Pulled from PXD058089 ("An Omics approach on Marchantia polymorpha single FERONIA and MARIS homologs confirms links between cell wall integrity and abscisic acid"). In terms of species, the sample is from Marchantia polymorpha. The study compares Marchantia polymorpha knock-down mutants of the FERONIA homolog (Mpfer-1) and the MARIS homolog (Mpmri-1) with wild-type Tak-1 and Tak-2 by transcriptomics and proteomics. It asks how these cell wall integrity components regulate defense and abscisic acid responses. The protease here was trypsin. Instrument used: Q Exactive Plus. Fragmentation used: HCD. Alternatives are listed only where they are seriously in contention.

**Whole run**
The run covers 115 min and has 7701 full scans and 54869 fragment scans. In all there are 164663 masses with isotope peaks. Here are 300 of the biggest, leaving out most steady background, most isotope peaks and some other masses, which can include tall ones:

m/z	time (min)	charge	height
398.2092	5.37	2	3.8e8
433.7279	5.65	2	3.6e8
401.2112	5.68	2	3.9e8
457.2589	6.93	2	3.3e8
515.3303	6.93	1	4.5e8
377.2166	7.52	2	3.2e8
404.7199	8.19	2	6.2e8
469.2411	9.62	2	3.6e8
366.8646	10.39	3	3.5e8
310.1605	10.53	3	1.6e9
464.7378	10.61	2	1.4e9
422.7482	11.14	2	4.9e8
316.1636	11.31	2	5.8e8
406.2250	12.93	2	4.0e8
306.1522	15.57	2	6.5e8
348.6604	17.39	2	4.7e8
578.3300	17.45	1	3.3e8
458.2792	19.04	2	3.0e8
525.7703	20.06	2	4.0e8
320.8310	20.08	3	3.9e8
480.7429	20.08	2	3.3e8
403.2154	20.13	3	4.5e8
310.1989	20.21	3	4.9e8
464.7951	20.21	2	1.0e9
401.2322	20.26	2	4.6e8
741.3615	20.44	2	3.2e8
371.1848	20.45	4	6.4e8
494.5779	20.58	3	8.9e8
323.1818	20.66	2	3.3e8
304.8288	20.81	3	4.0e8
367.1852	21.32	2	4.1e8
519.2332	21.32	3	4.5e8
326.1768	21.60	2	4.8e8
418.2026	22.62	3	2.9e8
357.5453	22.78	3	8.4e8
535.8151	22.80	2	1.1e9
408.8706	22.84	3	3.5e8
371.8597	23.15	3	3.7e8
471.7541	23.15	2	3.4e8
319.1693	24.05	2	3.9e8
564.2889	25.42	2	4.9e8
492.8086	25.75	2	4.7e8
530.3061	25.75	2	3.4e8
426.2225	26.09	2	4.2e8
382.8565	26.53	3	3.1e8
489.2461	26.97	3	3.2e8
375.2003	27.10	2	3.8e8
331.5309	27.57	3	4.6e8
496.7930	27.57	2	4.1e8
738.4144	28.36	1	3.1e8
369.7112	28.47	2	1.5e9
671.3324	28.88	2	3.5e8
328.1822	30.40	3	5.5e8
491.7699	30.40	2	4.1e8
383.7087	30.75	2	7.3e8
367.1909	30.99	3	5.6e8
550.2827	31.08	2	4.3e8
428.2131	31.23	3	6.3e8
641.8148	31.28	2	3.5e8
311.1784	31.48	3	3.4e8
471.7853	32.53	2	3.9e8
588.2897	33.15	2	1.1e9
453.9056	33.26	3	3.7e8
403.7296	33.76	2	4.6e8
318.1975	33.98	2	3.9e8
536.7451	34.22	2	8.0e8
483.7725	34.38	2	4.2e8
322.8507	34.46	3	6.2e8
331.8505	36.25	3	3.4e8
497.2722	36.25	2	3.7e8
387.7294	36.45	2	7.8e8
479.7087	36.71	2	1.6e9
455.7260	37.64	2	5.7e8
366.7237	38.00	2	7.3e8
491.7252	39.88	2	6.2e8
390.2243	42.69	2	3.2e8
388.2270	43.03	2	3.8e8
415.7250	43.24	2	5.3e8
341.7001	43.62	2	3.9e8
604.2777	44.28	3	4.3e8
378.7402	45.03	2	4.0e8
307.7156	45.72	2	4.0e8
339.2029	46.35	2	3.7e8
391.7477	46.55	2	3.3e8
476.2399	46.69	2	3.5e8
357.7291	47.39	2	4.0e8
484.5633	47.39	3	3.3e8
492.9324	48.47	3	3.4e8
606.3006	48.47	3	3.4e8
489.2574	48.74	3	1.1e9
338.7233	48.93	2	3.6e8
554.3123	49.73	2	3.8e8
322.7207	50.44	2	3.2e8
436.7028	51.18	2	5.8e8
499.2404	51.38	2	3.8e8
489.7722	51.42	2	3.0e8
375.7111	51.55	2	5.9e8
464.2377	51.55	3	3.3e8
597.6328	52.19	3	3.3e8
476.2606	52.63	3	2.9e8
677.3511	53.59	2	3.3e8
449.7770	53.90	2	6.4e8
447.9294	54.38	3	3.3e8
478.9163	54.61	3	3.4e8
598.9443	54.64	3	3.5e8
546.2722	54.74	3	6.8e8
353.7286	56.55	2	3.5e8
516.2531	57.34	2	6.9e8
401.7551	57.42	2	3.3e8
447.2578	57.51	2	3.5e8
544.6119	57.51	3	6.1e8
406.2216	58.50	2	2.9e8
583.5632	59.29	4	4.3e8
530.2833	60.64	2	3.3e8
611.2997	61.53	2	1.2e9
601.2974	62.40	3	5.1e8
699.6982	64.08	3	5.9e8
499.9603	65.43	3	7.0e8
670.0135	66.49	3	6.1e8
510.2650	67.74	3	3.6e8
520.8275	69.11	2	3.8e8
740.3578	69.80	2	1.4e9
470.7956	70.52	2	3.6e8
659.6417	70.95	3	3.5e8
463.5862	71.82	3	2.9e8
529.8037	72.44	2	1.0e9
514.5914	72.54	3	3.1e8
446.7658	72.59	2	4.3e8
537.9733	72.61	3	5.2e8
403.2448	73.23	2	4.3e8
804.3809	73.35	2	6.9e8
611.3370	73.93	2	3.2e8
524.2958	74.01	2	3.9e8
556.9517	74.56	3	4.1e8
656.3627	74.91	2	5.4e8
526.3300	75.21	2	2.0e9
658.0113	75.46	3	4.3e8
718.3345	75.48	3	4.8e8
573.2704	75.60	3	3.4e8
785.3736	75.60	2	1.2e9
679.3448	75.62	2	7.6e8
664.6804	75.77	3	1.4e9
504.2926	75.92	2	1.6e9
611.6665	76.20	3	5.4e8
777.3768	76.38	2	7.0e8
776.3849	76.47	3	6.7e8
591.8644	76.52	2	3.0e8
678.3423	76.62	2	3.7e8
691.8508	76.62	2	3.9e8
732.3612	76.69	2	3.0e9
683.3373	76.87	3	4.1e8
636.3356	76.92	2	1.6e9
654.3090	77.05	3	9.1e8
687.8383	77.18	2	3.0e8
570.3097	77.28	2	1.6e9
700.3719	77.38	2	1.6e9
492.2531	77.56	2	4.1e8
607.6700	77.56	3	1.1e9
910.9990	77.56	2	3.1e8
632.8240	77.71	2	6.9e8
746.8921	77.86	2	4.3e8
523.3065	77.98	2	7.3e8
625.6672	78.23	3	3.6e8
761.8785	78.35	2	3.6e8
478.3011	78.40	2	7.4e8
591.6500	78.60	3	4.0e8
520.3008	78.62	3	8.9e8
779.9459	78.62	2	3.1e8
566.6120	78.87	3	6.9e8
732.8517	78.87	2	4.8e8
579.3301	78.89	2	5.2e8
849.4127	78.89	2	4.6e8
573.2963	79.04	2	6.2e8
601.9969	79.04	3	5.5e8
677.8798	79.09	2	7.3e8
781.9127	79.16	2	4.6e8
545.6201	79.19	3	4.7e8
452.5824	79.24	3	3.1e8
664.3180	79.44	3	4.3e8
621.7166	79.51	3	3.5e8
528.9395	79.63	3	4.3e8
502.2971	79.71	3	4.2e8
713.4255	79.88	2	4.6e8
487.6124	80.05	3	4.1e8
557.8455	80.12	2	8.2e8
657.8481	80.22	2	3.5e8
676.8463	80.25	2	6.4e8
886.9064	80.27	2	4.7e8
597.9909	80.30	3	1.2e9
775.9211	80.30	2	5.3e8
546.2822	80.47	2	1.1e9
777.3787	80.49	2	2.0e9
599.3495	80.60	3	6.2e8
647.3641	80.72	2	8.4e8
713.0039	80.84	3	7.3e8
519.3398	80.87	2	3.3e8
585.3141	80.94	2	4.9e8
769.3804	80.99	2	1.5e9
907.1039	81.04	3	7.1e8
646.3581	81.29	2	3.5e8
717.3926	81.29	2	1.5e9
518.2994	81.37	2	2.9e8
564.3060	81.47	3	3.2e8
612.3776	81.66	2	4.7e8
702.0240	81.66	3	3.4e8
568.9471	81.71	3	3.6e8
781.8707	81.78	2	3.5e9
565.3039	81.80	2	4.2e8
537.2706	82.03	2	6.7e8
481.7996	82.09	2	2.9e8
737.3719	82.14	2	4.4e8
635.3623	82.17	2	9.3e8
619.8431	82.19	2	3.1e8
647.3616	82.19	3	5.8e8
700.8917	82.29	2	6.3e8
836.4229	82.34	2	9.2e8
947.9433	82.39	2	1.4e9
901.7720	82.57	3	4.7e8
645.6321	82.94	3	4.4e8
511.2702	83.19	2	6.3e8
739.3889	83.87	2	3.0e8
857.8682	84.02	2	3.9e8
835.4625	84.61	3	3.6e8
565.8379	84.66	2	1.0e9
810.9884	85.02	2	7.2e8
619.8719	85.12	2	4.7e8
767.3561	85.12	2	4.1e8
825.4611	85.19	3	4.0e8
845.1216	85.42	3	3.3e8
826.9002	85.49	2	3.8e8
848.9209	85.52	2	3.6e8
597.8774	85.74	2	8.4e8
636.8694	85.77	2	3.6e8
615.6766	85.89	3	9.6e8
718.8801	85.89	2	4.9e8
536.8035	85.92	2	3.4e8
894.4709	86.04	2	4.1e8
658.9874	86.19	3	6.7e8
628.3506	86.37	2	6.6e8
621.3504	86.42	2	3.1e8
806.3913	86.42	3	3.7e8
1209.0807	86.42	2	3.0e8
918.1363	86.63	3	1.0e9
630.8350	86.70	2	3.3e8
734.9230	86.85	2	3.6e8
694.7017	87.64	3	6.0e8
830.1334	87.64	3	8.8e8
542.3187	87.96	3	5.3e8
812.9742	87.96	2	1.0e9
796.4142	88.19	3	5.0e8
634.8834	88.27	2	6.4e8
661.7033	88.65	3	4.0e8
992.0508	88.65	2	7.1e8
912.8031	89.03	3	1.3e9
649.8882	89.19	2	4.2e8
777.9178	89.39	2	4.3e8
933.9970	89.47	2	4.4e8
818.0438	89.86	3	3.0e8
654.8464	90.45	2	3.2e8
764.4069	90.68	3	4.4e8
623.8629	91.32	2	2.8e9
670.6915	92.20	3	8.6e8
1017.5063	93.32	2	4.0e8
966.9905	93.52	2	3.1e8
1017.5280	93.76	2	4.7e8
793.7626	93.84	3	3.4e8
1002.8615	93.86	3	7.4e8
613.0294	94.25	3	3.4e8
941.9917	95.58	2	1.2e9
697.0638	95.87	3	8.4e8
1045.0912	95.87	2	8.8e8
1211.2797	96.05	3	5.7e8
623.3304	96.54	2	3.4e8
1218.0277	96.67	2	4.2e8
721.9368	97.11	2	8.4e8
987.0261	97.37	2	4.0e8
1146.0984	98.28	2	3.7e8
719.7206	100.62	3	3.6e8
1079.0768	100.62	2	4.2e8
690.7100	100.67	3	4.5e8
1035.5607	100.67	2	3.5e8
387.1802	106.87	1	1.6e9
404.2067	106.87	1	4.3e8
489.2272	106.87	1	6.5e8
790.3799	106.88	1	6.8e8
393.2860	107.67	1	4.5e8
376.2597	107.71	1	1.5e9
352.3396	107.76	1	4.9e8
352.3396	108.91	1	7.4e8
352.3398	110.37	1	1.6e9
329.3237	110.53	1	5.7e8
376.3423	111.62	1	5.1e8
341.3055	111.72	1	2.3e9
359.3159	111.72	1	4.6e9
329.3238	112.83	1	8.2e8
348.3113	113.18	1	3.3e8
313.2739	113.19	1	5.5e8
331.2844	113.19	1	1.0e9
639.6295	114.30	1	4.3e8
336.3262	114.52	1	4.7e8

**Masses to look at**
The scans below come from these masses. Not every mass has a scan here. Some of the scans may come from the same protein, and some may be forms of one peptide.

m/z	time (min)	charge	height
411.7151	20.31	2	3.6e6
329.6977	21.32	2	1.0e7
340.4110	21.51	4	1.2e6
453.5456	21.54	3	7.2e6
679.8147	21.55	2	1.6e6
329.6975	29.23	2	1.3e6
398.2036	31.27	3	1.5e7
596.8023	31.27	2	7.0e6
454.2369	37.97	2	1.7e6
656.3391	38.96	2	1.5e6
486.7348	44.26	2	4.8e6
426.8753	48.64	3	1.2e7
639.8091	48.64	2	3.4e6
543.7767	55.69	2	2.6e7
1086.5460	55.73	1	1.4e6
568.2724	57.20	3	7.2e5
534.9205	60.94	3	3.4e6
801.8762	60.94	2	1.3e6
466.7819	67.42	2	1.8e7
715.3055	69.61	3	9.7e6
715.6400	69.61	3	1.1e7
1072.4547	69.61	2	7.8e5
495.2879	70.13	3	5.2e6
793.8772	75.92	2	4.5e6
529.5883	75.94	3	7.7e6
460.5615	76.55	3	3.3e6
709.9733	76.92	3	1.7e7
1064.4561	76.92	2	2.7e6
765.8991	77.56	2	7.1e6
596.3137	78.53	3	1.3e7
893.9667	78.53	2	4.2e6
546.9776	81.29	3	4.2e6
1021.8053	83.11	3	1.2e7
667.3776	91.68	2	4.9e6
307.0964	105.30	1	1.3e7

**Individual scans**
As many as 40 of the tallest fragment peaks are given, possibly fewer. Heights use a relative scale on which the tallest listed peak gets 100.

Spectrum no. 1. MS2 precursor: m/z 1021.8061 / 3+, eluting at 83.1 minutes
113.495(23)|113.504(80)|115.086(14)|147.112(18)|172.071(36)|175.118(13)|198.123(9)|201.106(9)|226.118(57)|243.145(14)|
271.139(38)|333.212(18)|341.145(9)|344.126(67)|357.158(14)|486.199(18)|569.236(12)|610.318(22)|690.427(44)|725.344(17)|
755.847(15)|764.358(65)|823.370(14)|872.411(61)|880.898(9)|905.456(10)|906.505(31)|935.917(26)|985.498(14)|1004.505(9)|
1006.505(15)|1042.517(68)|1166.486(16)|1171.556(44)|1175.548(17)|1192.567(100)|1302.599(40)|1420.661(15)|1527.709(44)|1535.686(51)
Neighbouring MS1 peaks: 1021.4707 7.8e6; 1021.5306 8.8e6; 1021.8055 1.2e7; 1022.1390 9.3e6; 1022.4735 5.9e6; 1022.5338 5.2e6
Labelled peaks: no ion series assigned
Leading candidate: no reliable match

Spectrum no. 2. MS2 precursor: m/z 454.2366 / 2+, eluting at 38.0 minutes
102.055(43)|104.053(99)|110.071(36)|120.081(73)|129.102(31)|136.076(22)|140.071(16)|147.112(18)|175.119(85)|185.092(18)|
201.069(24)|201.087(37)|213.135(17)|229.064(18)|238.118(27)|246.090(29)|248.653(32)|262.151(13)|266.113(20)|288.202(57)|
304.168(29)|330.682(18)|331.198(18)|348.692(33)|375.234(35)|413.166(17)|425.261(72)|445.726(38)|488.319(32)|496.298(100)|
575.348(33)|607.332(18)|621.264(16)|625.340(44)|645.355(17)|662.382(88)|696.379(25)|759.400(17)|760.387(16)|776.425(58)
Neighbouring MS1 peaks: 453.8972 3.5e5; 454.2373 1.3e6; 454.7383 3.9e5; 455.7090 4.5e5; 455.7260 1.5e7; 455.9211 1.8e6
Labelled peaks:
- y1, 175.119
- y2, 262.151
- y3, 375.234
- y4, 488.319
- y5, 575.348
- y6, 662.382
- y7, 776.425
- b2, 246.090
- y6-NH3, 645.355
- y7-NH3, 759.400
- b2-NH3, 229.064
- precursor-NH3++, 445.726
- immonium M, 104.053
Leading candidate: MNSSILSR
Reliability: 0.99

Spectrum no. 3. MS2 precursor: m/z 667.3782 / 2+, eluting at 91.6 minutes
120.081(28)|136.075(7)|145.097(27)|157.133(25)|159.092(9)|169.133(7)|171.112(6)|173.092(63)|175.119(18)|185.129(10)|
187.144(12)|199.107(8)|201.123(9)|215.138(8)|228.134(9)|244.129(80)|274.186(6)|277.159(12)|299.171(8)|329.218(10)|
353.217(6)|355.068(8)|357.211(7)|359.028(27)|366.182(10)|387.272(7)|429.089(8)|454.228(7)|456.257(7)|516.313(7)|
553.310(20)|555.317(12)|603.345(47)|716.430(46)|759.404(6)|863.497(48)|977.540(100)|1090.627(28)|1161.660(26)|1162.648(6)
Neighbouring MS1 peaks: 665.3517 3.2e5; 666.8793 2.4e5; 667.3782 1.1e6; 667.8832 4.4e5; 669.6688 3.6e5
Labelled peaks:
- y1, 175.119
- y2, 274.186
- y3, 387.272
- y4, 516.313
- y5, 603.345
- y6, 716.430
- y7, 863.497
- y8, 977.540
- y9, 1090.627
- y10, 1161.660
- b2, 173.092
- b3, 244.129
- b4, 357.211
- b5-NH3, 454.228
- a2, 145.097
- a4, 329.218
- AI-CO internal, 157.133
- AI internal, 185.129
- IS internal, 201.123
- IN internal, 228.134
- AIN internal, 299.171
- immonium F, 120.081
Leading candidate: TAAINFISELVR
Reliability: 0.99

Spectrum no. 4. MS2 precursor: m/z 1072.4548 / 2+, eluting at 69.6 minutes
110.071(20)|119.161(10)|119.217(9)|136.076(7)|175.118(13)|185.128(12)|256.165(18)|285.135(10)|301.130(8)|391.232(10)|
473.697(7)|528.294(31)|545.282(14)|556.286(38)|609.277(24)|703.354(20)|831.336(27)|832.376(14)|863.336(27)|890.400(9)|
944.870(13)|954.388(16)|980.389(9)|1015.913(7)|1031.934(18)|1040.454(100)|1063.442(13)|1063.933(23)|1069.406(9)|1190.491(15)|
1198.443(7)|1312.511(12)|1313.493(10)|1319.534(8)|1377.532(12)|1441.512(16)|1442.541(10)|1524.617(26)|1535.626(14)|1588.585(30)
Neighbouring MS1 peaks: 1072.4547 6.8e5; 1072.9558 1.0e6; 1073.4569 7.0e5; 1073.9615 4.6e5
Labelled peaks:
- y1, 175.118
- y4, 609.277
- y7, 954.388
- y8, 1069.406
- y9, 1198.443
- y10, 1312.511
- y12, 1588.585
- y13++, 863.336
- y14++, 944.870
- y15++, 980.389
- y16++, 1015.913
- b2, 185.128
- b3, 256.165
- b5, 556.286
- b6, 703.354
- b10, 1190.491
- b11, 1319.534
- b13, 1535.626
- y4-CH4SO, 545.282
- y7-CH4SO, 890.400
- y12-CH4SO, 1524.617
- y13-CH4SO++, 831.336
- precursor-CH4SO++, 1040.454
- precursor-H2O++, 1063.442
- precursor-NH3++, 1063.933
- HF internal, 285.135
- YH internal, 301.130
- immonium H, 110.071
- immonium Y, 136.076
Leading candidate: LAAYHFENEDETDWM(+15.99)TR
Reliability: 0.99

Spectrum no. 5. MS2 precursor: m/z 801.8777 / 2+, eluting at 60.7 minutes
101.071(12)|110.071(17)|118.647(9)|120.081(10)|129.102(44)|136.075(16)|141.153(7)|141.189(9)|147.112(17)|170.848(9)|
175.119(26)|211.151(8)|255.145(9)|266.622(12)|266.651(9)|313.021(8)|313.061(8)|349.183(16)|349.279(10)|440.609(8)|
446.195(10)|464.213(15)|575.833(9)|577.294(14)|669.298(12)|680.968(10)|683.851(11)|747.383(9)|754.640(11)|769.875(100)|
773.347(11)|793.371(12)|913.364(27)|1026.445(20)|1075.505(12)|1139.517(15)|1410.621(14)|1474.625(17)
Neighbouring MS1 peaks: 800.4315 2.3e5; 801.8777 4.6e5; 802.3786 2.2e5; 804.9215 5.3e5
Labelled peaks:
- y1, 175.119
- y5, 669.298
- y7, 913.364
- y8, 1026.445
- y9, 1139.517
- y12, 1474.625
- b3, 349.183
- b4, 464.213
- b5, 577.294
- y2-NH3, 255.145
- b4-H2O, 446.195
- b12-H2O, 1410.621
- precursor-CH4SO++, 769.875
- precursor-NH3++, 793.371
- immonium Y, 136.075
Leading candidate: KGYDIIEDM(+15.99)YSPR
Reliability: 0.99

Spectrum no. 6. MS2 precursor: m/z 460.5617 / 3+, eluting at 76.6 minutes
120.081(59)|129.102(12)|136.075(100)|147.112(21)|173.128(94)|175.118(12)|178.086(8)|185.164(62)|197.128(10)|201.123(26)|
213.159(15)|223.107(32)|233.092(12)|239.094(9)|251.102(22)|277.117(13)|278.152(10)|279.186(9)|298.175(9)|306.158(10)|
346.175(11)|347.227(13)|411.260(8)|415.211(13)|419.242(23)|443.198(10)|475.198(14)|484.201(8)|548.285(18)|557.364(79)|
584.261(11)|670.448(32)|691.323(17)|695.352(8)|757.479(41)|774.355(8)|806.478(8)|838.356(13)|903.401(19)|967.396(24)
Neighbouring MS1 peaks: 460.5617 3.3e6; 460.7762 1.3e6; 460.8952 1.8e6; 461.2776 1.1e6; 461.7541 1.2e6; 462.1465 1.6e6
Labelled peaks:
- y1, 147.112
- y2, 278.152
- y3, 415.211
- y5, 691.323
- y6, 838.356
- y7, 967.396
- y7++, 484.201
- y9++, 584.261
- b2, 213.159
- y1-H2O, 129.102
- y6-CH4SO, 774.355
- y7-CH4SO, 903.401
- y7-H2O++, 475.198
- a2, 185.164
- immonium F, 120.081
Leading candidate: VLSIEM(+15.99)FEHMK
Reliability: 0.99
Another precursor seems to contribute: YSLPLSLK/2 at m/z 460.78, with b2 251.102, y3 347.227, y5 557.364, y6 670.448, y7 757.479

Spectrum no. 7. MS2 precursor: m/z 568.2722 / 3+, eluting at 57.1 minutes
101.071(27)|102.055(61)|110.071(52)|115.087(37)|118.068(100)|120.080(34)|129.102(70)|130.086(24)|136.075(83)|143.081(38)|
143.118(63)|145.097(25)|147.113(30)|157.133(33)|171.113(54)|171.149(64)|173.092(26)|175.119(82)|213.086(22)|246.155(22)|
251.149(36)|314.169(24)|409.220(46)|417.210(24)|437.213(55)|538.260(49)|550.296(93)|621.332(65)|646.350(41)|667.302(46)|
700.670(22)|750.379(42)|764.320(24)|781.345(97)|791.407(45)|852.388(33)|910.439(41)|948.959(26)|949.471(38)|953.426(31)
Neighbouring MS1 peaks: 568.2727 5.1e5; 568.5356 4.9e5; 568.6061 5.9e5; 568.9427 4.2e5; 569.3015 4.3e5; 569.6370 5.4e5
Labelled peaks:
- y1, 175.119
- y2, 246.155
- y3, 409.220
- y4, 538.260
- y5, 667.302
- y6, 781.345
- y7, 852.388
- y8, 953.426
- b2, 251.149
- b4, 437.213
- b5, 550.296
- b6, 621.332
- b7, 750.379
- y6-NH3, 764.320
- b8-H2O++, 417.210
- TA-CO internal, 145.097
- TA internal, 173.092
- IAE internal, 314.169
- immonium E, 102.055
- immonium H, 110.071
- immonium Y, 136.075
Leading candidate: HLADIAETANEEYAR
Reliability: 0.99

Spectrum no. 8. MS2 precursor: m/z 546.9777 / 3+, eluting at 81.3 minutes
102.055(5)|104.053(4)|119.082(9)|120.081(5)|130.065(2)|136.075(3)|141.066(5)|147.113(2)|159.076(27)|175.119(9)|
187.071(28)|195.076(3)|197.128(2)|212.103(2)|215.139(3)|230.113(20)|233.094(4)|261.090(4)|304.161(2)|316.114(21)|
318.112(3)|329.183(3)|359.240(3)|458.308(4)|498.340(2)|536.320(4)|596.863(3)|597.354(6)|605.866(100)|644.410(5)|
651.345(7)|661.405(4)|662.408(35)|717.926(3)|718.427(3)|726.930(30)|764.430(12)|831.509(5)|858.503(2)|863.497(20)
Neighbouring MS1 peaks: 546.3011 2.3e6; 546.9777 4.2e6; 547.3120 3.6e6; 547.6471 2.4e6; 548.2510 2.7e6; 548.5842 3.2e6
Labelled peaks:
- y1, 175.119
- y3, 359.240
- y4, 458.308
- y6, 644.410
- y8, 858.503
- y11++, 605.866
- y12++, 662.408
- y13++, 726.930
- b2, 187.071
- b3, 316.114
- y11-H2O++, 596.863
- y11-NH3++, 597.354
- y13-H2O++, 717.926
- a2, 159.076
- PV internal, 197.128
- immonium E, 102.055
- y13-H2O++ isotope, 718.427
Leading candidate: DAELPVRVDSVVALR
Reliability: 0.99
Another precursor seems to contribute: TQVLDLFTR/2 at m/z 546.81, with b2 230.113, b3 329.183, y4 536.320, y5 651.345, y6 764.430, y7 863.497

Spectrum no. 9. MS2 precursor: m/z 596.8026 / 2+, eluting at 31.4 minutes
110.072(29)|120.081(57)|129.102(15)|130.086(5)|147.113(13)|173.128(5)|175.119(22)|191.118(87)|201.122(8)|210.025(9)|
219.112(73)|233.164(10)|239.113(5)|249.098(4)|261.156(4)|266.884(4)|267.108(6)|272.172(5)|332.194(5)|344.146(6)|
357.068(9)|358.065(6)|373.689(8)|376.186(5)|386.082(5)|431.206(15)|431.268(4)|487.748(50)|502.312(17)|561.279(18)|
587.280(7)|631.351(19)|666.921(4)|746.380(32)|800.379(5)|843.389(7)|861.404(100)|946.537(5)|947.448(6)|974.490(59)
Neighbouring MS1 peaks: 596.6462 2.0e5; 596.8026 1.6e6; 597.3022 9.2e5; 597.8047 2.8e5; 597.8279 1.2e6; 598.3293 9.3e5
Labelled peaks:
- y1, 175.119
- y3, 431.268
- y4, 502.312
- y5, 631.351
- y6, 746.380
- y6++, 373.689
- y7, 861.404
- y7++, 431.206
- y8, 974.490
- y8++, 487.748
- y9++, 561.279
- b2, 219.112
- b3, 332.194
- y7-H2O, 843.389
- a2, 191.118
- IDD internal, 344.146
- FID internal, 376.186
- immonium F, 120.081
Leading candidate: AFIDDEAQKR
Reliability: 0.99

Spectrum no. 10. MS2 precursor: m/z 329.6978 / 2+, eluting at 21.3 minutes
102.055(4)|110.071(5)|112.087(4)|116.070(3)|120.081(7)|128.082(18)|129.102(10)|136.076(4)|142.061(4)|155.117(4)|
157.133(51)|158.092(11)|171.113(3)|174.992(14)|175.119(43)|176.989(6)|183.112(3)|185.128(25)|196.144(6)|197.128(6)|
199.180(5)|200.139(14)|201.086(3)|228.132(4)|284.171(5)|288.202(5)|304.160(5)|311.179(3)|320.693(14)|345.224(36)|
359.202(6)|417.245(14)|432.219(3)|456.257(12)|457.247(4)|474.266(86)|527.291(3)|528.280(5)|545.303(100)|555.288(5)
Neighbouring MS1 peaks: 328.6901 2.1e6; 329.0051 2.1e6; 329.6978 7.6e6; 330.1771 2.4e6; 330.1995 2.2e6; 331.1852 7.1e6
Labelled peaks: no ion series assigned
Leading candidate: unidentified

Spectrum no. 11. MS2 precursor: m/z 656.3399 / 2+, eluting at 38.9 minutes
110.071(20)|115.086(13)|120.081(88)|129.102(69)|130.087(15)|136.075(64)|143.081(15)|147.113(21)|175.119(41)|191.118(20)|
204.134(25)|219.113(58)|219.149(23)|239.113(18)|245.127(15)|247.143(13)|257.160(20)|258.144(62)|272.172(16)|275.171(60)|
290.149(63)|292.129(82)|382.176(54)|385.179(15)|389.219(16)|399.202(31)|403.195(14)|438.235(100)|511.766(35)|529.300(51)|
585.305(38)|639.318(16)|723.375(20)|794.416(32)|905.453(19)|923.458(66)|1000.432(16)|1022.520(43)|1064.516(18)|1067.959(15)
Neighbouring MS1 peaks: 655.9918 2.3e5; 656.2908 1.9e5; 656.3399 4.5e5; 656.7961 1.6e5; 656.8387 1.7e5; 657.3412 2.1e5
Labelled peaks:
- y1, 147.113
- y2, 204.134
- y5, 529.300
- y7, 723.375
- y8, 794.416
- y9, 923.458
- y10, 1022.520
- y10++, 511.766
- y11++, 585.305
- b2, 143.081
- b3, 290.149
- b4, 389.219
- y1-H2O, 129.102
- y1-NH3, 130.087
- y9-H2O, 905.453
- a2, 115.086
- AF-CO internal, 191.118
- AF internal, 219.113
- FV-CO internal, 219.149
- FV internal, 247.143
- immonium H, 110.071
- immonium F, 120.081
Leading candidate: AAFVEAGHPEVGK
Reliability: 0.99

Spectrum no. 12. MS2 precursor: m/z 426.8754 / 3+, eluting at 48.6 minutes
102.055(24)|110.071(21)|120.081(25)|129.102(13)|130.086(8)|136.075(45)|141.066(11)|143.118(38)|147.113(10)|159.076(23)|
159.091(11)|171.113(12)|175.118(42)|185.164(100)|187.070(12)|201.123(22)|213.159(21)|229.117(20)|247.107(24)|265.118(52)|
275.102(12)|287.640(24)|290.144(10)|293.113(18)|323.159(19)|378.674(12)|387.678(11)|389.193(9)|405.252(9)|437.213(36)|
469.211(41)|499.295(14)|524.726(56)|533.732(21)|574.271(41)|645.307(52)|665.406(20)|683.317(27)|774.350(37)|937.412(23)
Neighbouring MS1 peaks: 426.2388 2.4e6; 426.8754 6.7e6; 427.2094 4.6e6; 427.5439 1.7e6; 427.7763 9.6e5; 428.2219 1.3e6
Labelled peaks:
- y1, 175.118
- y2, 290.144
- y3, 437.213
- y4, 574.271
- y4++, 287.640
- y5, 645.307
- y5++, 323.159
- y6, 774.350
- y6++, 387.678
- y7, 937.412
- y7++, 469.211
- y8++, 533.732
- b2, 213.159
- y6-H2O++, 378.674
- y8-H2O++, 524.726
- a2, 185.164
- VE-CO internal, 201.123
- VE internal, 229.117
- EY-CO internal, 265.118
- EY-H2O internal, 275.102
- EY internal, 293.113
- immonium E, 102.055
- immonium H, 110.071
- immonium F, 120.081
- immonium Y, 136.075
Leading candidate: LVEYEAHFDR
Reliability: 0.99

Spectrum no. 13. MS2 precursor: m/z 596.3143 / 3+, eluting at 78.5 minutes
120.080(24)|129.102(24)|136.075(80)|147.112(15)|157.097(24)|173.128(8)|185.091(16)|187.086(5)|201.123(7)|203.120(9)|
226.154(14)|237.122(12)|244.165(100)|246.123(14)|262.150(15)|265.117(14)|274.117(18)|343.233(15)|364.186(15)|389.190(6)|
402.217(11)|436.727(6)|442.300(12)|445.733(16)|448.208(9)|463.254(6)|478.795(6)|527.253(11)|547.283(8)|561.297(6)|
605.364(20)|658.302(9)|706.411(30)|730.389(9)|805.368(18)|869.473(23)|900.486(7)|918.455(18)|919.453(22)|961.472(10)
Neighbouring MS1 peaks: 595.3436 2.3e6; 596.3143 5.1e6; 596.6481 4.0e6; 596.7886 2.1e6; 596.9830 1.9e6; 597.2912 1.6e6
Labelled peaks:
- y1, 147.112
- y2, 244.165
- y3, 343.233
- y4, 442.300
- y5, 605.364
- y6, 706.411
- y7, 869.473
- b2, 185.091
- b6, 658.302
- b7, 805.368
- b8, 918.455
- y1-H2O, 129.102
- y2-H2O, 226.154
- a2, 157.097
- YT-CO internal, 237.122
- YT internal, 265.117
- TYV internal, 364.186
- TYVV internal, 463.254
- immonium F, 120.080
- immonium Y, 136.075
Leading candidate: SPTDKEFLYTYVVPK
Reliability: 0.99

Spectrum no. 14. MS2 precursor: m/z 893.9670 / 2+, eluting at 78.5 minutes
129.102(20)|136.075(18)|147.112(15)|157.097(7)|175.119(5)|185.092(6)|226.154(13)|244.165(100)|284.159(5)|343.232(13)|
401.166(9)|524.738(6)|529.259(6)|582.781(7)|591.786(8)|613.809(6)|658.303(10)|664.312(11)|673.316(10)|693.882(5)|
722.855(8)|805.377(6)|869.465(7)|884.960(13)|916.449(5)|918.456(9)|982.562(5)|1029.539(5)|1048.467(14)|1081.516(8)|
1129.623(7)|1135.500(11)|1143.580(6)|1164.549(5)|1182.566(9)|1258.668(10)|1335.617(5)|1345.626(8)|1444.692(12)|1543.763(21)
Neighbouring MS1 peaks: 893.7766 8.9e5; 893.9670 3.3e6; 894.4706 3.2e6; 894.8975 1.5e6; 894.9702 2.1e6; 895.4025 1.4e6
Same neutral mass as scan 13, in a different charge state and at about the same time. Shared peaks include that scan's b2, b6, b7, b8, y1, y2 and y3.
Labelled peaks:
- y1, 147.112
- y2, 244.165
- y3, 343.232
- y8, 982.562
- y9, 1129.623
- y10, 1258.668
- y11++, 693.882
- b2, 185.092
- b4, 401.166
- b5, 529.259
- b6, 658.303
- b7, 805.377
- b8, 918.456
- b9, 1081.516
- b10, 1182.566
- b10++, 591.786
- b11, 1345.626
- b11++, 673.316
- b12, 1444.692
- b12++, 722.855
- b13, 1543.763
- y1-H2O, 129.102
- y2-H2O, 226.154
- b10-H2O, 1164.549
- b10-H2O++, 582.781
- b11-H2O++, 664.312
- a2, 157.097
- precursor-H2O++, 884.960
- immonium Y, 136.075
Leading candidate: SPTDKEFLYTYVVPK
Reliability: 0.99

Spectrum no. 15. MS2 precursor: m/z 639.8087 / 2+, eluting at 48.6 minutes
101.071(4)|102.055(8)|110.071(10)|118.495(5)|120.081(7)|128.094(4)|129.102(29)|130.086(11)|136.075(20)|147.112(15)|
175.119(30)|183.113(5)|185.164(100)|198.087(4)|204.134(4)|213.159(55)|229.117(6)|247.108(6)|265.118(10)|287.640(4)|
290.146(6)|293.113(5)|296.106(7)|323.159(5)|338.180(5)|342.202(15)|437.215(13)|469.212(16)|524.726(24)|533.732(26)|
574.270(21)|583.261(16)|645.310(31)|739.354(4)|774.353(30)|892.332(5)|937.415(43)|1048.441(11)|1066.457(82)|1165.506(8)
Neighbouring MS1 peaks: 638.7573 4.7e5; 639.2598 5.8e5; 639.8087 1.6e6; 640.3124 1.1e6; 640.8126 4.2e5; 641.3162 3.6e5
Same neutral mass as scan 12, in a different charge state and at about the same time. Shared peaks include scan 12's y3, y4, y5, y5++, y6, y7, y7++ and y8++.
Labelled peaks:
- y1, 175.119
- y2, 290.146
- y3, 437.215
- y4, 574.270
- y5, 645.310
- y5++, 323.159
- y6, 774.353
- y7, 937.415
- y7++, 469.212
- y8, 1066.457
- y8++, 533.732
- y9++, 583.261
- b2, 213.159
- b3, 342.202
- y8-H2O, 1048.441
- y8-H2O++, 524.726
- a2, 185.164
- VE internal, 229.117
- EY-CO internal, 265.118
- EY internal, 293.113
- immonium E, 102.055
- immonium H, 110.071
- immonium F, 120.081
- immonium Y, 136.075
Leading candidate: LVEYEAHFDR
Reliability: 0.99

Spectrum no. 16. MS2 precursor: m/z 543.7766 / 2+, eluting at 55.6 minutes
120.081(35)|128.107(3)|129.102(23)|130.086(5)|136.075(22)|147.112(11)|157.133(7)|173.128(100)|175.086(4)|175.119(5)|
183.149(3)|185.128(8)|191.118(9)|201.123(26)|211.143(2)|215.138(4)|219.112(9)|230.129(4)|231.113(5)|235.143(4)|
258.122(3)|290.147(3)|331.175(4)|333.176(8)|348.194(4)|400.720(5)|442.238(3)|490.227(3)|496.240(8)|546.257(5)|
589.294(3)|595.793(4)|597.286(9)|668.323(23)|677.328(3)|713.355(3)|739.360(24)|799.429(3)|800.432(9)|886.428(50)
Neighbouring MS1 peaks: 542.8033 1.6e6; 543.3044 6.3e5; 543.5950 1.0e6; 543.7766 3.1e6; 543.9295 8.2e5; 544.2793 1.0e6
Labelled peaks:
- y1, 147.112
- y3, 333.176
- y4, 496.240
- y5, 597.286
- y6, 668.323
- y7, 739.360
- y8, 886.428
- b2, 201.123
- b3, 348.194
- y1-H2O, 129.102
- y1-NH3, 130.086
- a2, 173.128
- FA-CO internal, 191.118
- FA internal, 219.112
- FAA internal, 290.147
- immonium F, 120.081
- immonium Y, 136.075
Leading candidate: SIFAATYGEK
Reliability: 0.99

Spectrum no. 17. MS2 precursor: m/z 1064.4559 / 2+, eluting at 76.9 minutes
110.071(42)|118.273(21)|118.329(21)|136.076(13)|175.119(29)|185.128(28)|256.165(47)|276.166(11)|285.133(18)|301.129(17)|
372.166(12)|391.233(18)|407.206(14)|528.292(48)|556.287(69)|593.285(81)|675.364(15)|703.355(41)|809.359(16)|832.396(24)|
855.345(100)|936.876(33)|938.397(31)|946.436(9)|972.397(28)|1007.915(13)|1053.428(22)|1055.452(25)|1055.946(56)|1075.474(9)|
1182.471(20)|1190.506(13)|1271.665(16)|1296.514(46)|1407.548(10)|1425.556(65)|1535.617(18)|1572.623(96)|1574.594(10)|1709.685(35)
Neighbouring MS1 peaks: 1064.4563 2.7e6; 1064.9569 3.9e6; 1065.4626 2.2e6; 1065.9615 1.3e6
Relative to scan 4, this peptide measures about 16.00 Da lighter. Recurring here: that scan's b2, b3, b5, b6, b10, b13 and y1. Moved by the same mass: scan 4's y4 to 593.285, y7 to 938.397, y8 to 1053.428, y9 to 1182.471, y10 to 1296.514.
Labelled peaks:
- y1, 175.119
- y2, 276.166
- y3, 407.206
- y4, 593.285
- y6, 809.359
- y7, 938.397
- y8, 1053.428
- y9, 1182.471
- y10, 1296.514
- y11, 1425.556
- y12, 1572.623
- y13, 1709.685
- y13++, 855.345
- y14++, 936.876
- y15++, 972.397
- y16++, 1007.915
- b2, 185.128
- b3, 256.165
- b5, 556.287
- b6, 703.355
- b7, 832.396
- b8, 946.436
- b9, 1075.474
- b10, 1190.506
- b13, 1535.617
- y11-H2O, 1407.548
- a5, 528.292
- a6, 675.364
- precursor-H2O++, 1055.452
- precursor-NH3++, 1055.946
- HF internal, 285.133
- YH internal, 301.129
- AYH internal, 372.166
- immonium H, 110.071
- immonium Y, 136.076
Leading candidate: LAAYHFENEDETDWMTR
Reliability: 0.99

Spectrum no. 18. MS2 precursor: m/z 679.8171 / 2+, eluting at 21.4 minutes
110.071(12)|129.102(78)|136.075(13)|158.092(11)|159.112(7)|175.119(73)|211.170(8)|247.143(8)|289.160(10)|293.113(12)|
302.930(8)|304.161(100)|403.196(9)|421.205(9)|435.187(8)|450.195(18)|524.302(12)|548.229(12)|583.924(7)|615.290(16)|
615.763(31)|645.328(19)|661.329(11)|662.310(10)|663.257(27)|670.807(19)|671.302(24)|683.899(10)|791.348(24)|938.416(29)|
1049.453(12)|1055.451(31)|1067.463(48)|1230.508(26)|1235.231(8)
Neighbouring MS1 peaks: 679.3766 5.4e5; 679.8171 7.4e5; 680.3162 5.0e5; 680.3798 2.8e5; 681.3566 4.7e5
Labelled peaks:
- y1, 175.119
- y2, 304.161
- y4, 548.229
- y5, 663.257
- y6, 791.348
- y7, 938.416
- y8, 1067.463
- y9, 1230.508
- y9++, 615.763
- b3, 421.205
- b8, 1055.451
- y1-NH3, 158.092
- y8-H2O, 1049.453
- b3-H2O, 403.196
- precursor-H2O++, 670.807
- precursor-NH3++, 671.302
- YE internal, 293.113
- immonium Y, 136.075
Leading candidate: KYEFKDEDER
Reliability: 0.99

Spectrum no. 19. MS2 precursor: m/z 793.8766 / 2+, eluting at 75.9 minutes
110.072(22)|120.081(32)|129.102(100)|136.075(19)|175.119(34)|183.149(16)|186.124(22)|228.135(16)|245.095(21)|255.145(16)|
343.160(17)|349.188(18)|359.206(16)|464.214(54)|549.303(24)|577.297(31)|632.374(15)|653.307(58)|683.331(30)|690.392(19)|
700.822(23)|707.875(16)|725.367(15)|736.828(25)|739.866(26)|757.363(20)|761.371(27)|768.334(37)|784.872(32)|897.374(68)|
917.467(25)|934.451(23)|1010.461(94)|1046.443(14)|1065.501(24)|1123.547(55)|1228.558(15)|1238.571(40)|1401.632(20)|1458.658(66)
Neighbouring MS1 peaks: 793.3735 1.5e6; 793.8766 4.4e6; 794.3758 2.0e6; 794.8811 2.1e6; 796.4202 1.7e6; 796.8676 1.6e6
Against scan 5, this peptide measures about 16.00 Da lighter. The peaks in common include that scan's b3, b4, b5 and y1. Moved by the same mass: that scan's y5 to 653.307, y7 to 897.374, y8 to 1010.461.
Labelled peaks:
- y1, 175.119
- y3, 359.206
- y5, 653.307
- y6, 768.334
- y7, 897.374
- y8, 1010.461
- y9, 1123.547
- y10, 1238.571
- y11, 1401.632
- y12, 1458.658
- b2, 186.124
- b3, 349.188
- b4, 464.214
- b5, 577.297
- b8, 934.451
- b9, 1065.501
- b10, 1228.558
- y2-NH3, 255.145
- a5, 549.303
- precursor-H2O++, 784.872
- immonium Y, 136.075
Leading candidate: KGYDIIEDMYSPR
Reliability: 0.99

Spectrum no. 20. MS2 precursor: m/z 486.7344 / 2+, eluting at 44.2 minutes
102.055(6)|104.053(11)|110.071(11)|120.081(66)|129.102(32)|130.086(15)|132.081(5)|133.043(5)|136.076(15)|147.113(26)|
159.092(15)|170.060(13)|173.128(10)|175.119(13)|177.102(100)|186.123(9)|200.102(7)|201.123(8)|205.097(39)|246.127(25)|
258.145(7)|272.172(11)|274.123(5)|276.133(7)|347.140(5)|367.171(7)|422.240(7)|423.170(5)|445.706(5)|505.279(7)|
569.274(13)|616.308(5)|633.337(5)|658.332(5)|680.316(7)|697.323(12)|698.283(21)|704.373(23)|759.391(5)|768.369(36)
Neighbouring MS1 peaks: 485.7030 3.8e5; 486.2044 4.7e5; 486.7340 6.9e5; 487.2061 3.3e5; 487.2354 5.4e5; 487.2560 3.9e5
Labelled peaks:
- y1, 147.113
- y3, 422.240
- y4, 569.274
- y6, 768.369
- b2, 205.097
- b3, 276.133
- y1-H2O, 129.102
- y1-NH3, 130.086
- y2-NH3, 258.145
- y4-CH4SO, 505.279
- y5-CH4SO, 633.337
- y6-CH4SO, 704.373
- a2, 177.102
- AQ internal, 200.102
- AQM(+15.99) internal, 347.140
- QM(+15.99)F internal, 423.170
- immonium M, 104.053
- immonium F, 120.081
Leading candidate: GFAQM(+15.99)FQK
Reliability: 0.99

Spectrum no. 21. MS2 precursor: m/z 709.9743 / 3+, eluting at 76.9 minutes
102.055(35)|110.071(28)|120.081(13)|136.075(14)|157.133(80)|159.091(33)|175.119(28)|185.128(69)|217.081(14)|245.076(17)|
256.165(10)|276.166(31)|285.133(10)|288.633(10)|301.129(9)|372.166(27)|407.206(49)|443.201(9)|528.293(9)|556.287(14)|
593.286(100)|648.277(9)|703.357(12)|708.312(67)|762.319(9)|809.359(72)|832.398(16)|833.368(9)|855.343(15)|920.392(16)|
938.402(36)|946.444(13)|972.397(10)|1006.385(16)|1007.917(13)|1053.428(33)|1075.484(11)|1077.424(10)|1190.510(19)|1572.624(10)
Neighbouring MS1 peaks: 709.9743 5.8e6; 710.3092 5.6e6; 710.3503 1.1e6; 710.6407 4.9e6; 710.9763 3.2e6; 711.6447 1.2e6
The same neutral mass as scan 17, at another charge and at about the same time. The peaks in common include that scan's y4, y6, y7, y8, y12, y13++, y15++ and y16++.
Labelled peaks:
- y1, 175.119
- y2, 276.166
- y3, 407.206
- y4, 593.286
- y5, 708.312
- y6, 809.359
- y7, 938.402
- y8, 1053.428
- y12, 1572.624
- y13++, 855.343
- y15++, 972.397
- y16++, 1007.917
- b2, 185.128
- b3, 256.165
- b5, 556.287
- b6, 703.357
- b7, 832.398
- b8, 946.444
- b9, 1075.484
- b10, 1190.510
- y4-NH3++, 288.633
- y7-H2O, 920.392
- a2, 157.133
- a5, 528.293
- TD internal, 217.081
- ED internal, 245.076
- HF internal, 285.133
- YH internal, 301.129
- AYH internal, 372.166
- AAYH internal, 443.201
- immonium E, 102.055
- immonium H, 110.071
- immonium F, 120.081
- immonium Y, 136.075
- immonium W, 159.091
Leading candidate: LAAYHFENEDETDWMTR
Reliability: 0.99

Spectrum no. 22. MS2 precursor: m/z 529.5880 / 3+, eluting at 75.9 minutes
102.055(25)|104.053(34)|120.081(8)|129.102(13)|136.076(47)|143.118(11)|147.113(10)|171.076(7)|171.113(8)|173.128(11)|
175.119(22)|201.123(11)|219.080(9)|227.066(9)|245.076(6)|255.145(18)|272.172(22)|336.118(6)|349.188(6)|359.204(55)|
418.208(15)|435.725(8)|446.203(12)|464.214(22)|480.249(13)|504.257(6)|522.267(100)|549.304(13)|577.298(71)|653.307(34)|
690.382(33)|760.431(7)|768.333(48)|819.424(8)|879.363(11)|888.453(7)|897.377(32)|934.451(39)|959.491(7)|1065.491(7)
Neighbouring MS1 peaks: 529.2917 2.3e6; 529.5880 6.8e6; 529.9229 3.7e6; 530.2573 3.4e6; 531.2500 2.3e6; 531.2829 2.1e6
The same neutral mass as scan 19, in a different charge state and at about the same time. Shared peaks include that scan's b5, b8, b9, y1, y3, y5, y6 and y7.
Labelled peaks:
- y1, 175.119
- y2, 272.172
- y3, 359.204
- y4, 522.267
- y5, 653.307
- y6, 768.333
- y7, 897.377
- b3, 349.188
- b4, 464.214
- b5, 577.298
- b6, 690.382
- b7, 819.424
- b8, 934.451
- b9, 1065.491
- y2-NH3, 255.145
- y4-H2O, 504.257
- y7-H2O, 879.363
- b4-H2O, 446.203
- a5, 549.304
- ED-H2O internal, 227.066
- ED internal, 245.076
- GYD internal, 336.118
- immonium E, 102.055
- immonium M, 104.053
- immonium Y, 136.076
Leading candidate: KGYDIIEDMYSPR
Reliability: 0.99

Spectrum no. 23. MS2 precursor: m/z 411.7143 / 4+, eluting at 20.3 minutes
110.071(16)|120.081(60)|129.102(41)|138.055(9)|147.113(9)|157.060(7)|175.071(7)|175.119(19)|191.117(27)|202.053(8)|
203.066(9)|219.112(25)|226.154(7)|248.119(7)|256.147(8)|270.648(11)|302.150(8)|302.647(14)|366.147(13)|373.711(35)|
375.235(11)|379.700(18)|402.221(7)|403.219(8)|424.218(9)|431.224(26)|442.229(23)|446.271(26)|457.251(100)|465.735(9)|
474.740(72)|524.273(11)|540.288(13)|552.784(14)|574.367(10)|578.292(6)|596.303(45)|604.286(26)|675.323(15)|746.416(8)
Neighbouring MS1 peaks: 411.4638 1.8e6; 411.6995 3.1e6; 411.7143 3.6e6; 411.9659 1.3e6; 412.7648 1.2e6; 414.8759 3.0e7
Labelled peaks:
- y1, 175.119
- y3, 375.235
- y4, 446.271
- y5, 574.367
- y7, 746.416
- y7++, 373.711
- y8++, 431.224
- y9++, 474.740
- y10++, 524.273
- y11++, 552.784
- b2, 226.154
- b4, 442.229
- b6, 596.303
- y9-H2O++, 465.735
- b4-H2O, 424.218
- b6-H2O, 578.292
- SD-CO internal, 175.071
- SD internal, 203.066
Leading candidate: KPESPGVSDGDKATVR as its M+1 isotope
Reliability: 0.99

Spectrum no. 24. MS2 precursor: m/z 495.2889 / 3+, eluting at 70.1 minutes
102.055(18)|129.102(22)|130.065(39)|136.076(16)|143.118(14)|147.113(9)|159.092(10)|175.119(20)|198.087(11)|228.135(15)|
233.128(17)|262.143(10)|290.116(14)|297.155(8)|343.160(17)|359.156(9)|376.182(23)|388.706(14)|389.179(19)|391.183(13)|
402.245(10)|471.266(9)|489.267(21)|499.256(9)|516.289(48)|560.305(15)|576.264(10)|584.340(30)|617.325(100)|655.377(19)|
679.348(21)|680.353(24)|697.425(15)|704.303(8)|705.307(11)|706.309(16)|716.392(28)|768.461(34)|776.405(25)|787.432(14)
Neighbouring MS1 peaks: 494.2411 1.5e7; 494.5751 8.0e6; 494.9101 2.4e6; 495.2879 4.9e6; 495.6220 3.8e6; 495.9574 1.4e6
Labelled peaks:
- y1, 147.113
- y2, 262.143
- y3, 376.182
- y4, 489.267
- y5, 560.305
- y6, 617.325
- y7, 716.392
- y8, 787.432
- b6, 584.340
- b7, 697.425
- b8, 768.461
- y1-H2O, 129.102
- y3-NH3, 359.156
- GGL internal, 228.135
- LND internal, 343.160
Leading candidate: LKDGGLLAVGALNDK
Reliability: 0.99

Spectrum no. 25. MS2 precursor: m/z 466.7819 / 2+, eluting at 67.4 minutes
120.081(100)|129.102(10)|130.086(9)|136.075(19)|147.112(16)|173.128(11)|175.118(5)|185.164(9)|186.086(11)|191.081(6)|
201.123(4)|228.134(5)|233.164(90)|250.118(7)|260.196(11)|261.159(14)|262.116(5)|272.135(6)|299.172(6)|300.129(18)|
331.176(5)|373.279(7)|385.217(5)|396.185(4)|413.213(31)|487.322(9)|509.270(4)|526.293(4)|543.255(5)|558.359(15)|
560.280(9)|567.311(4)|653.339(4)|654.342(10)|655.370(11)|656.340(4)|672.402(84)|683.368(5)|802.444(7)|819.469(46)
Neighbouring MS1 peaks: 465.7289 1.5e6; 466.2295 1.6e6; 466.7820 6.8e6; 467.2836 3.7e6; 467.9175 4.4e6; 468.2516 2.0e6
Labelled peaks:
- y1, 147.112
- y2, 260.196
- y3, 373.279
- y4, 487.322
- y5, 558.359
- y6, 672.402
- y7, 819.469
- b2, 261.159
- b5, 560.280
- y1-H2O, 129.102
- y1-NH3, 130.086
- y6-NH3, 655.370
- y7-NH3, 802.444
- b5-NH3, 543.255
- b6-NH3, 656.340
- a2, 233.164
- NA internal, 186.086
- NL internal, 228.134
- FN internal, 262.116
- ANL internal, 299.172
- NAN internal, 300.129
- NANL internal, 413.213
- immonium F, 120.081
Leading candidate: LFNANLIK
Reliability: 0.99

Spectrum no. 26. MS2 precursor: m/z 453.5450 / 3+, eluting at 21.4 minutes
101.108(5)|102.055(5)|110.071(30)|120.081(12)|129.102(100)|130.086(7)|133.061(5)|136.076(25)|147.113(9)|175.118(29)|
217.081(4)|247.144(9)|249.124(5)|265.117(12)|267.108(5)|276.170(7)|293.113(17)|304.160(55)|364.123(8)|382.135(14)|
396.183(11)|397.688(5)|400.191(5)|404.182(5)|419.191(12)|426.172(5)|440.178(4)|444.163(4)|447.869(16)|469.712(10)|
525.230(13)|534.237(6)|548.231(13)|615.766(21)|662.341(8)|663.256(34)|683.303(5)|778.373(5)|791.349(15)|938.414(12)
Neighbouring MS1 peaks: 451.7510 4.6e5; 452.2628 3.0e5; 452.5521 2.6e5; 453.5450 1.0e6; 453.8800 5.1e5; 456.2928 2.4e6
The same neutral mass as scan 18, in a different charge state and at about the same time. The peaks in common include scan 18's y1, y2, y4, y5, y6, y7 and y9++.
Labelled peaks:
- y1, 175.118
- y2, 304.160
- y3, 419.191
- y4, 548.231
- y5, 663.256
- y6, 791.349
- y6++, 396.183
- y7, 938.414
- y7++, 469.712
- y8++, 534.237
- y9++, 615.766
- y8-H2O++, 525.230
- b3-NH3, 404.182
- b6-NH3++, 397.688
- a1, 101.108
- precursor-NH3+++, 447.869
- YE-CO internal, 265.117
- FK internal, 276.170
- YE internal, 293.113
- YEF internal, 440.178
- immonium E, 102.055
- immonium F, 120.081
- immonium Y, 136.076
Leading candidate: KYEFKDEDER
Reliability: 0.99

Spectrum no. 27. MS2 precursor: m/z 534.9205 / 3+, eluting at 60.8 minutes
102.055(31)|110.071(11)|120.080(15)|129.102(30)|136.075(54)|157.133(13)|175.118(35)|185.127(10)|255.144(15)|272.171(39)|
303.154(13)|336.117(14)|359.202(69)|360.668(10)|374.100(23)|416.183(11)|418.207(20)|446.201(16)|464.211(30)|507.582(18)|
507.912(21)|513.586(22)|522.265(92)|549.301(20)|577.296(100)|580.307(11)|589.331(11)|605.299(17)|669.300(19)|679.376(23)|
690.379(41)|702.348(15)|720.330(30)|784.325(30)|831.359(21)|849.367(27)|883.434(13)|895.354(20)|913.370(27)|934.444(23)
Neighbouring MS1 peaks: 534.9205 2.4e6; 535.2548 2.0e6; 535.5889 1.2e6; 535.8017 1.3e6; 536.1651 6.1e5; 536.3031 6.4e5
Same neutral mass as scan 5, at another charge and at about the same time. The peaks in common include scan 5's b4, b5, y1, y5 and y7.
Labelled peaks:
- y1, 175.118
- y2, 272.171
- y3, 359.202
- y4, 522.265
- y5, 669.300
- y6, 784.325
- y7, 913.370
- b4, 464.211
- b5, 577.296
- b6, 690.379
- b8, 934.444
- y2-NH3, 255.144
- y5-CH4SO, 605.299
- y6-CH4SO, 720.330
- y7-CH4SO, 849.367
- y7-H2O, 895.354
- b4-H2O, 446.201
- a5, 549.301
- precursor-CH4SO+++, 513.586
- GYD internal, 336.117
- immonium E, 102.055
- immonium Y, 136.075
Leading candidate: KGYDIIEDM(+15.99)YSPR
Reliability: 0.99

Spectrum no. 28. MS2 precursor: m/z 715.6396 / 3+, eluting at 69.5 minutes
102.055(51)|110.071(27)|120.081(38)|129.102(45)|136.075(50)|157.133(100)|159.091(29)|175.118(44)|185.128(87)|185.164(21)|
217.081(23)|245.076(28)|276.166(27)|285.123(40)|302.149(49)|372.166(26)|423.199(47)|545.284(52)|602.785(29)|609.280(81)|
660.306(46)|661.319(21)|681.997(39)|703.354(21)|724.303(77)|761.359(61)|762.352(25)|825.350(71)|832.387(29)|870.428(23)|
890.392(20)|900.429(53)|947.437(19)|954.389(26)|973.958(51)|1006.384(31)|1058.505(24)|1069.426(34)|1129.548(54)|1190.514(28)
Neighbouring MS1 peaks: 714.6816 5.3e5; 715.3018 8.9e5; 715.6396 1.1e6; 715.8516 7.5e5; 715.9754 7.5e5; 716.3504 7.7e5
Labelled peaks:
- y1, 175.118
- y2, 276.166
- y3, 423.199
- y4, 609.280
- y5, 724.303
- y6, 825.350
- y7, 954.389
- y8, 1069.426
- b2, 185.128
- b6, 703.354
- b7, 832.387
- b10, 1190.514
- y4-CH4SO, 545.284
- y5-CH4SO, 660.306
- y6-CH4SO, 761.359
- y7-CH4SO, 890.392
- a2, 157.133
- TD internal, 217.081
- ED internal, 245.076
- AYH internal, 372.166
- immonium E, 102.055
- immonium H, 110.071
- immonium F, 120.081
- immonium Y, 136.075
- immonium W, 159.091
Leading candidate: LAAYHFENEDETDWM(+15.99)TR as its M+1 isotope
Reliability: 0.85
Not ruled out: LAAYHFENEDETDW(+15.99)MTR as its M+1 isotope (0.10)

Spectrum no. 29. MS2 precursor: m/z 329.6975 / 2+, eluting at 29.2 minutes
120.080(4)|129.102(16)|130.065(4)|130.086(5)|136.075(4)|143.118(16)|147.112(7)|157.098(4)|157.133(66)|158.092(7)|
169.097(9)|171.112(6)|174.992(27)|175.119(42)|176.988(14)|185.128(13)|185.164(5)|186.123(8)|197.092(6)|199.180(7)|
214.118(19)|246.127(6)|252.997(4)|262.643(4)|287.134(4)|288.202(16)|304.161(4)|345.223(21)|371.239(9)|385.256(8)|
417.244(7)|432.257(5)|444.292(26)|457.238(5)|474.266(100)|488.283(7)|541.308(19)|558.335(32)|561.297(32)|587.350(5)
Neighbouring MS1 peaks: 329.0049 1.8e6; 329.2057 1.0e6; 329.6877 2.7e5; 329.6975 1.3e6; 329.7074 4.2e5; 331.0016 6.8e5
Labelled peaks:
- y1, 147.112
- y4, 417.244
- y5, 474.266
- y6, 587.350
- b2, 185.128
- y1-H2O, 129.102
- y1-NH3, 130.086
- y2-H2O, 186.123
- y5-NH3, 457.238
- a2, 157.133
Leading candidate: ALGVNGK
Reliability: 0.80
Not ruled out: something else (0.20)

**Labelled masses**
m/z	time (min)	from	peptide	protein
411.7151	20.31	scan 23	KPESPGVSDGDKATVR as its M+1 isotope	Importin N-terminal domain-containing protein (A0A176WD03)
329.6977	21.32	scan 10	no label	-
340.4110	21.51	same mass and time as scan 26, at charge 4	KYEFKDEDER	Importin N-terminal domain-containing protein (A0A176WD03)
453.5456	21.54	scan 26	KYEFKDEDER	Importin N-terminal domain-containing protein (A0A176WD03)
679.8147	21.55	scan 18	KYEFKDEDER	Importin N-terminal domain-containing protein (A0A176WD03)
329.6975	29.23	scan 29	ALGVNGK (uncertain)	CCHC-type domain-containing protein (A0A176VWA8), if the peptide is right
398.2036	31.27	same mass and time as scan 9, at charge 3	AFIDDEAQKR	(S)-coclaurine N-methyltransferase (A0A176WPY3)
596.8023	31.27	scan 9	AFIDDEAQKR	(S)-coclaurine N-methyltransferase (A0A176WPY3)
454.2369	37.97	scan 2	MNSSILSR	CCHC-type domain-containing protein (A0A176VWA8)
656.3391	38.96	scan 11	AAFVEAGHPEVGK	CCHC-type domain-containing protein (A0A176VWA8)
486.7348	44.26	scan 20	GFAQM(+15.99)FQK	Importin N-terminal domain-containing protein (A0A176WD03)
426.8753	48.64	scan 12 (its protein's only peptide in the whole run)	LVEYEAHFDR	Oxidoreductase (A0AAF6BB03) (rests on one peptide)
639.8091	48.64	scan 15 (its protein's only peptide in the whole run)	LVEYEAHFDR	Oxidoreductase (A0AAF6BB03) (rests on one peptide)
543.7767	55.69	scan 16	SIFAATYGEK	(S)-coclaurine N-methyltransferase (A0A176WPY3)
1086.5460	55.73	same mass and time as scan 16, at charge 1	SIFAATYGEK	(S)-coclaurine N-methyltransferase (A0A176WPY3)
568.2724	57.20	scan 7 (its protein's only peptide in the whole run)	HLADIAETANEEYAR	Uncharacterized protein (A0A176W6Q7) (rests on one peptide)
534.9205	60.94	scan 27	KGYDIIEDM(+15.99)YSPR	Importin N-terminal domain-containing protein (A0A176WD03)
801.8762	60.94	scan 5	KGYDIIEDM(+15.99)YSPR	Importin N-terminal domain-containing protein (A0A176WD03)
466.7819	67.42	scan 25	LFNANLIK	glucan endo-1,3-beta-D-glucosidase (A0A176WAE4)
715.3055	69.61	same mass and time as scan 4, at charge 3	LAAYHFENEDETDWM(+15.99)TR	(S)-coclaurine N-methyltransferase (A0A176WPY3)
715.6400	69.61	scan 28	LAAYHFENEDETDWM(+15.99)TR as its M+1 isotope (site uncertain)	(S)-coclaurine N-methyltransferase (A0A176WPY3)
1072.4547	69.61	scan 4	LAAYHFENEDETDWM(+15.99)TR	(S)-coclaurine N-methyltransferase (A0A176WPY3)
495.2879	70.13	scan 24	LKDGGLLAVGALNDK	Importin N-terminal domain-containing protein (A0A176WD03)
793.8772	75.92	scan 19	KGYDIIEDMYSPR	Importin N-terminal domain-containing protein (A0A176WD03)
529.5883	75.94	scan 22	KGYDIIEDMYSPR	Importin N-terminal domain-containing protein (A0A176WD03)
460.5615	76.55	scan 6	VLSIEM(+15.99)FEHMK	(S)-coclaurine N-methyltransferase (A0A176WPY3)
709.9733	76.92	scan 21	LAAYHFENEDETDWMTR	(S)-coclaurine N-methyltransferase (A0A176WPY3)
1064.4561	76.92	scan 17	LAAYHFENEDETDWMTR	(S)-coclaurine N-methyltransferase (A0A176WPY3)
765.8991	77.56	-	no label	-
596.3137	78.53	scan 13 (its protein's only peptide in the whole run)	SPTDKEFLYTYVVPK	Uncharacterized protein (A0A176W8E2) (rests on one peptide)
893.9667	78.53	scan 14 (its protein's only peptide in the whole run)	SPTDKEFLYTYVVPK	Uncharacterized protein (A0A176W8E2) (rests on one peptide)
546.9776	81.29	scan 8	DAELPVRVDSVVALR	Importin N-terminal domain-containing protein (A0A176WD03)
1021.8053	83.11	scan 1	no label	-
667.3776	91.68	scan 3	TAAINFISELVR	Importin N-terminal domain-containing protein (A0A176WD03)
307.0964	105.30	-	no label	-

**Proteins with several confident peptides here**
- Scans 2 and 11: 2 peptides of CCHC-type domain-containing protein (AXG93_4452s1030, A0A176VWA8). These scans cover residues 274-281 and 736-748 of its 1258 residues. Scan 29 may belong here too.
- Scans 3, 5, 8, 18, 19, 20, 22, 23, 24, 26 and 27: 7 peptides of Importin N-terminal domain-containing protein (AXG93_2018s1160, A0A176WD03). These scans cover residues 335-350, 416-425, 547-554, 638-662, 695-709 and 774-788 of its 1319 residues.
- Scans 4, 6, 9, 16, 17, 21 and 28: 4 peptides of (S)-coclaurine N-methyltransferase (AXG93_4461s1590, A0A176WPY3). These scans cover residues 167-176, 200-210, 238-254 and 308-317 of its 355 residues.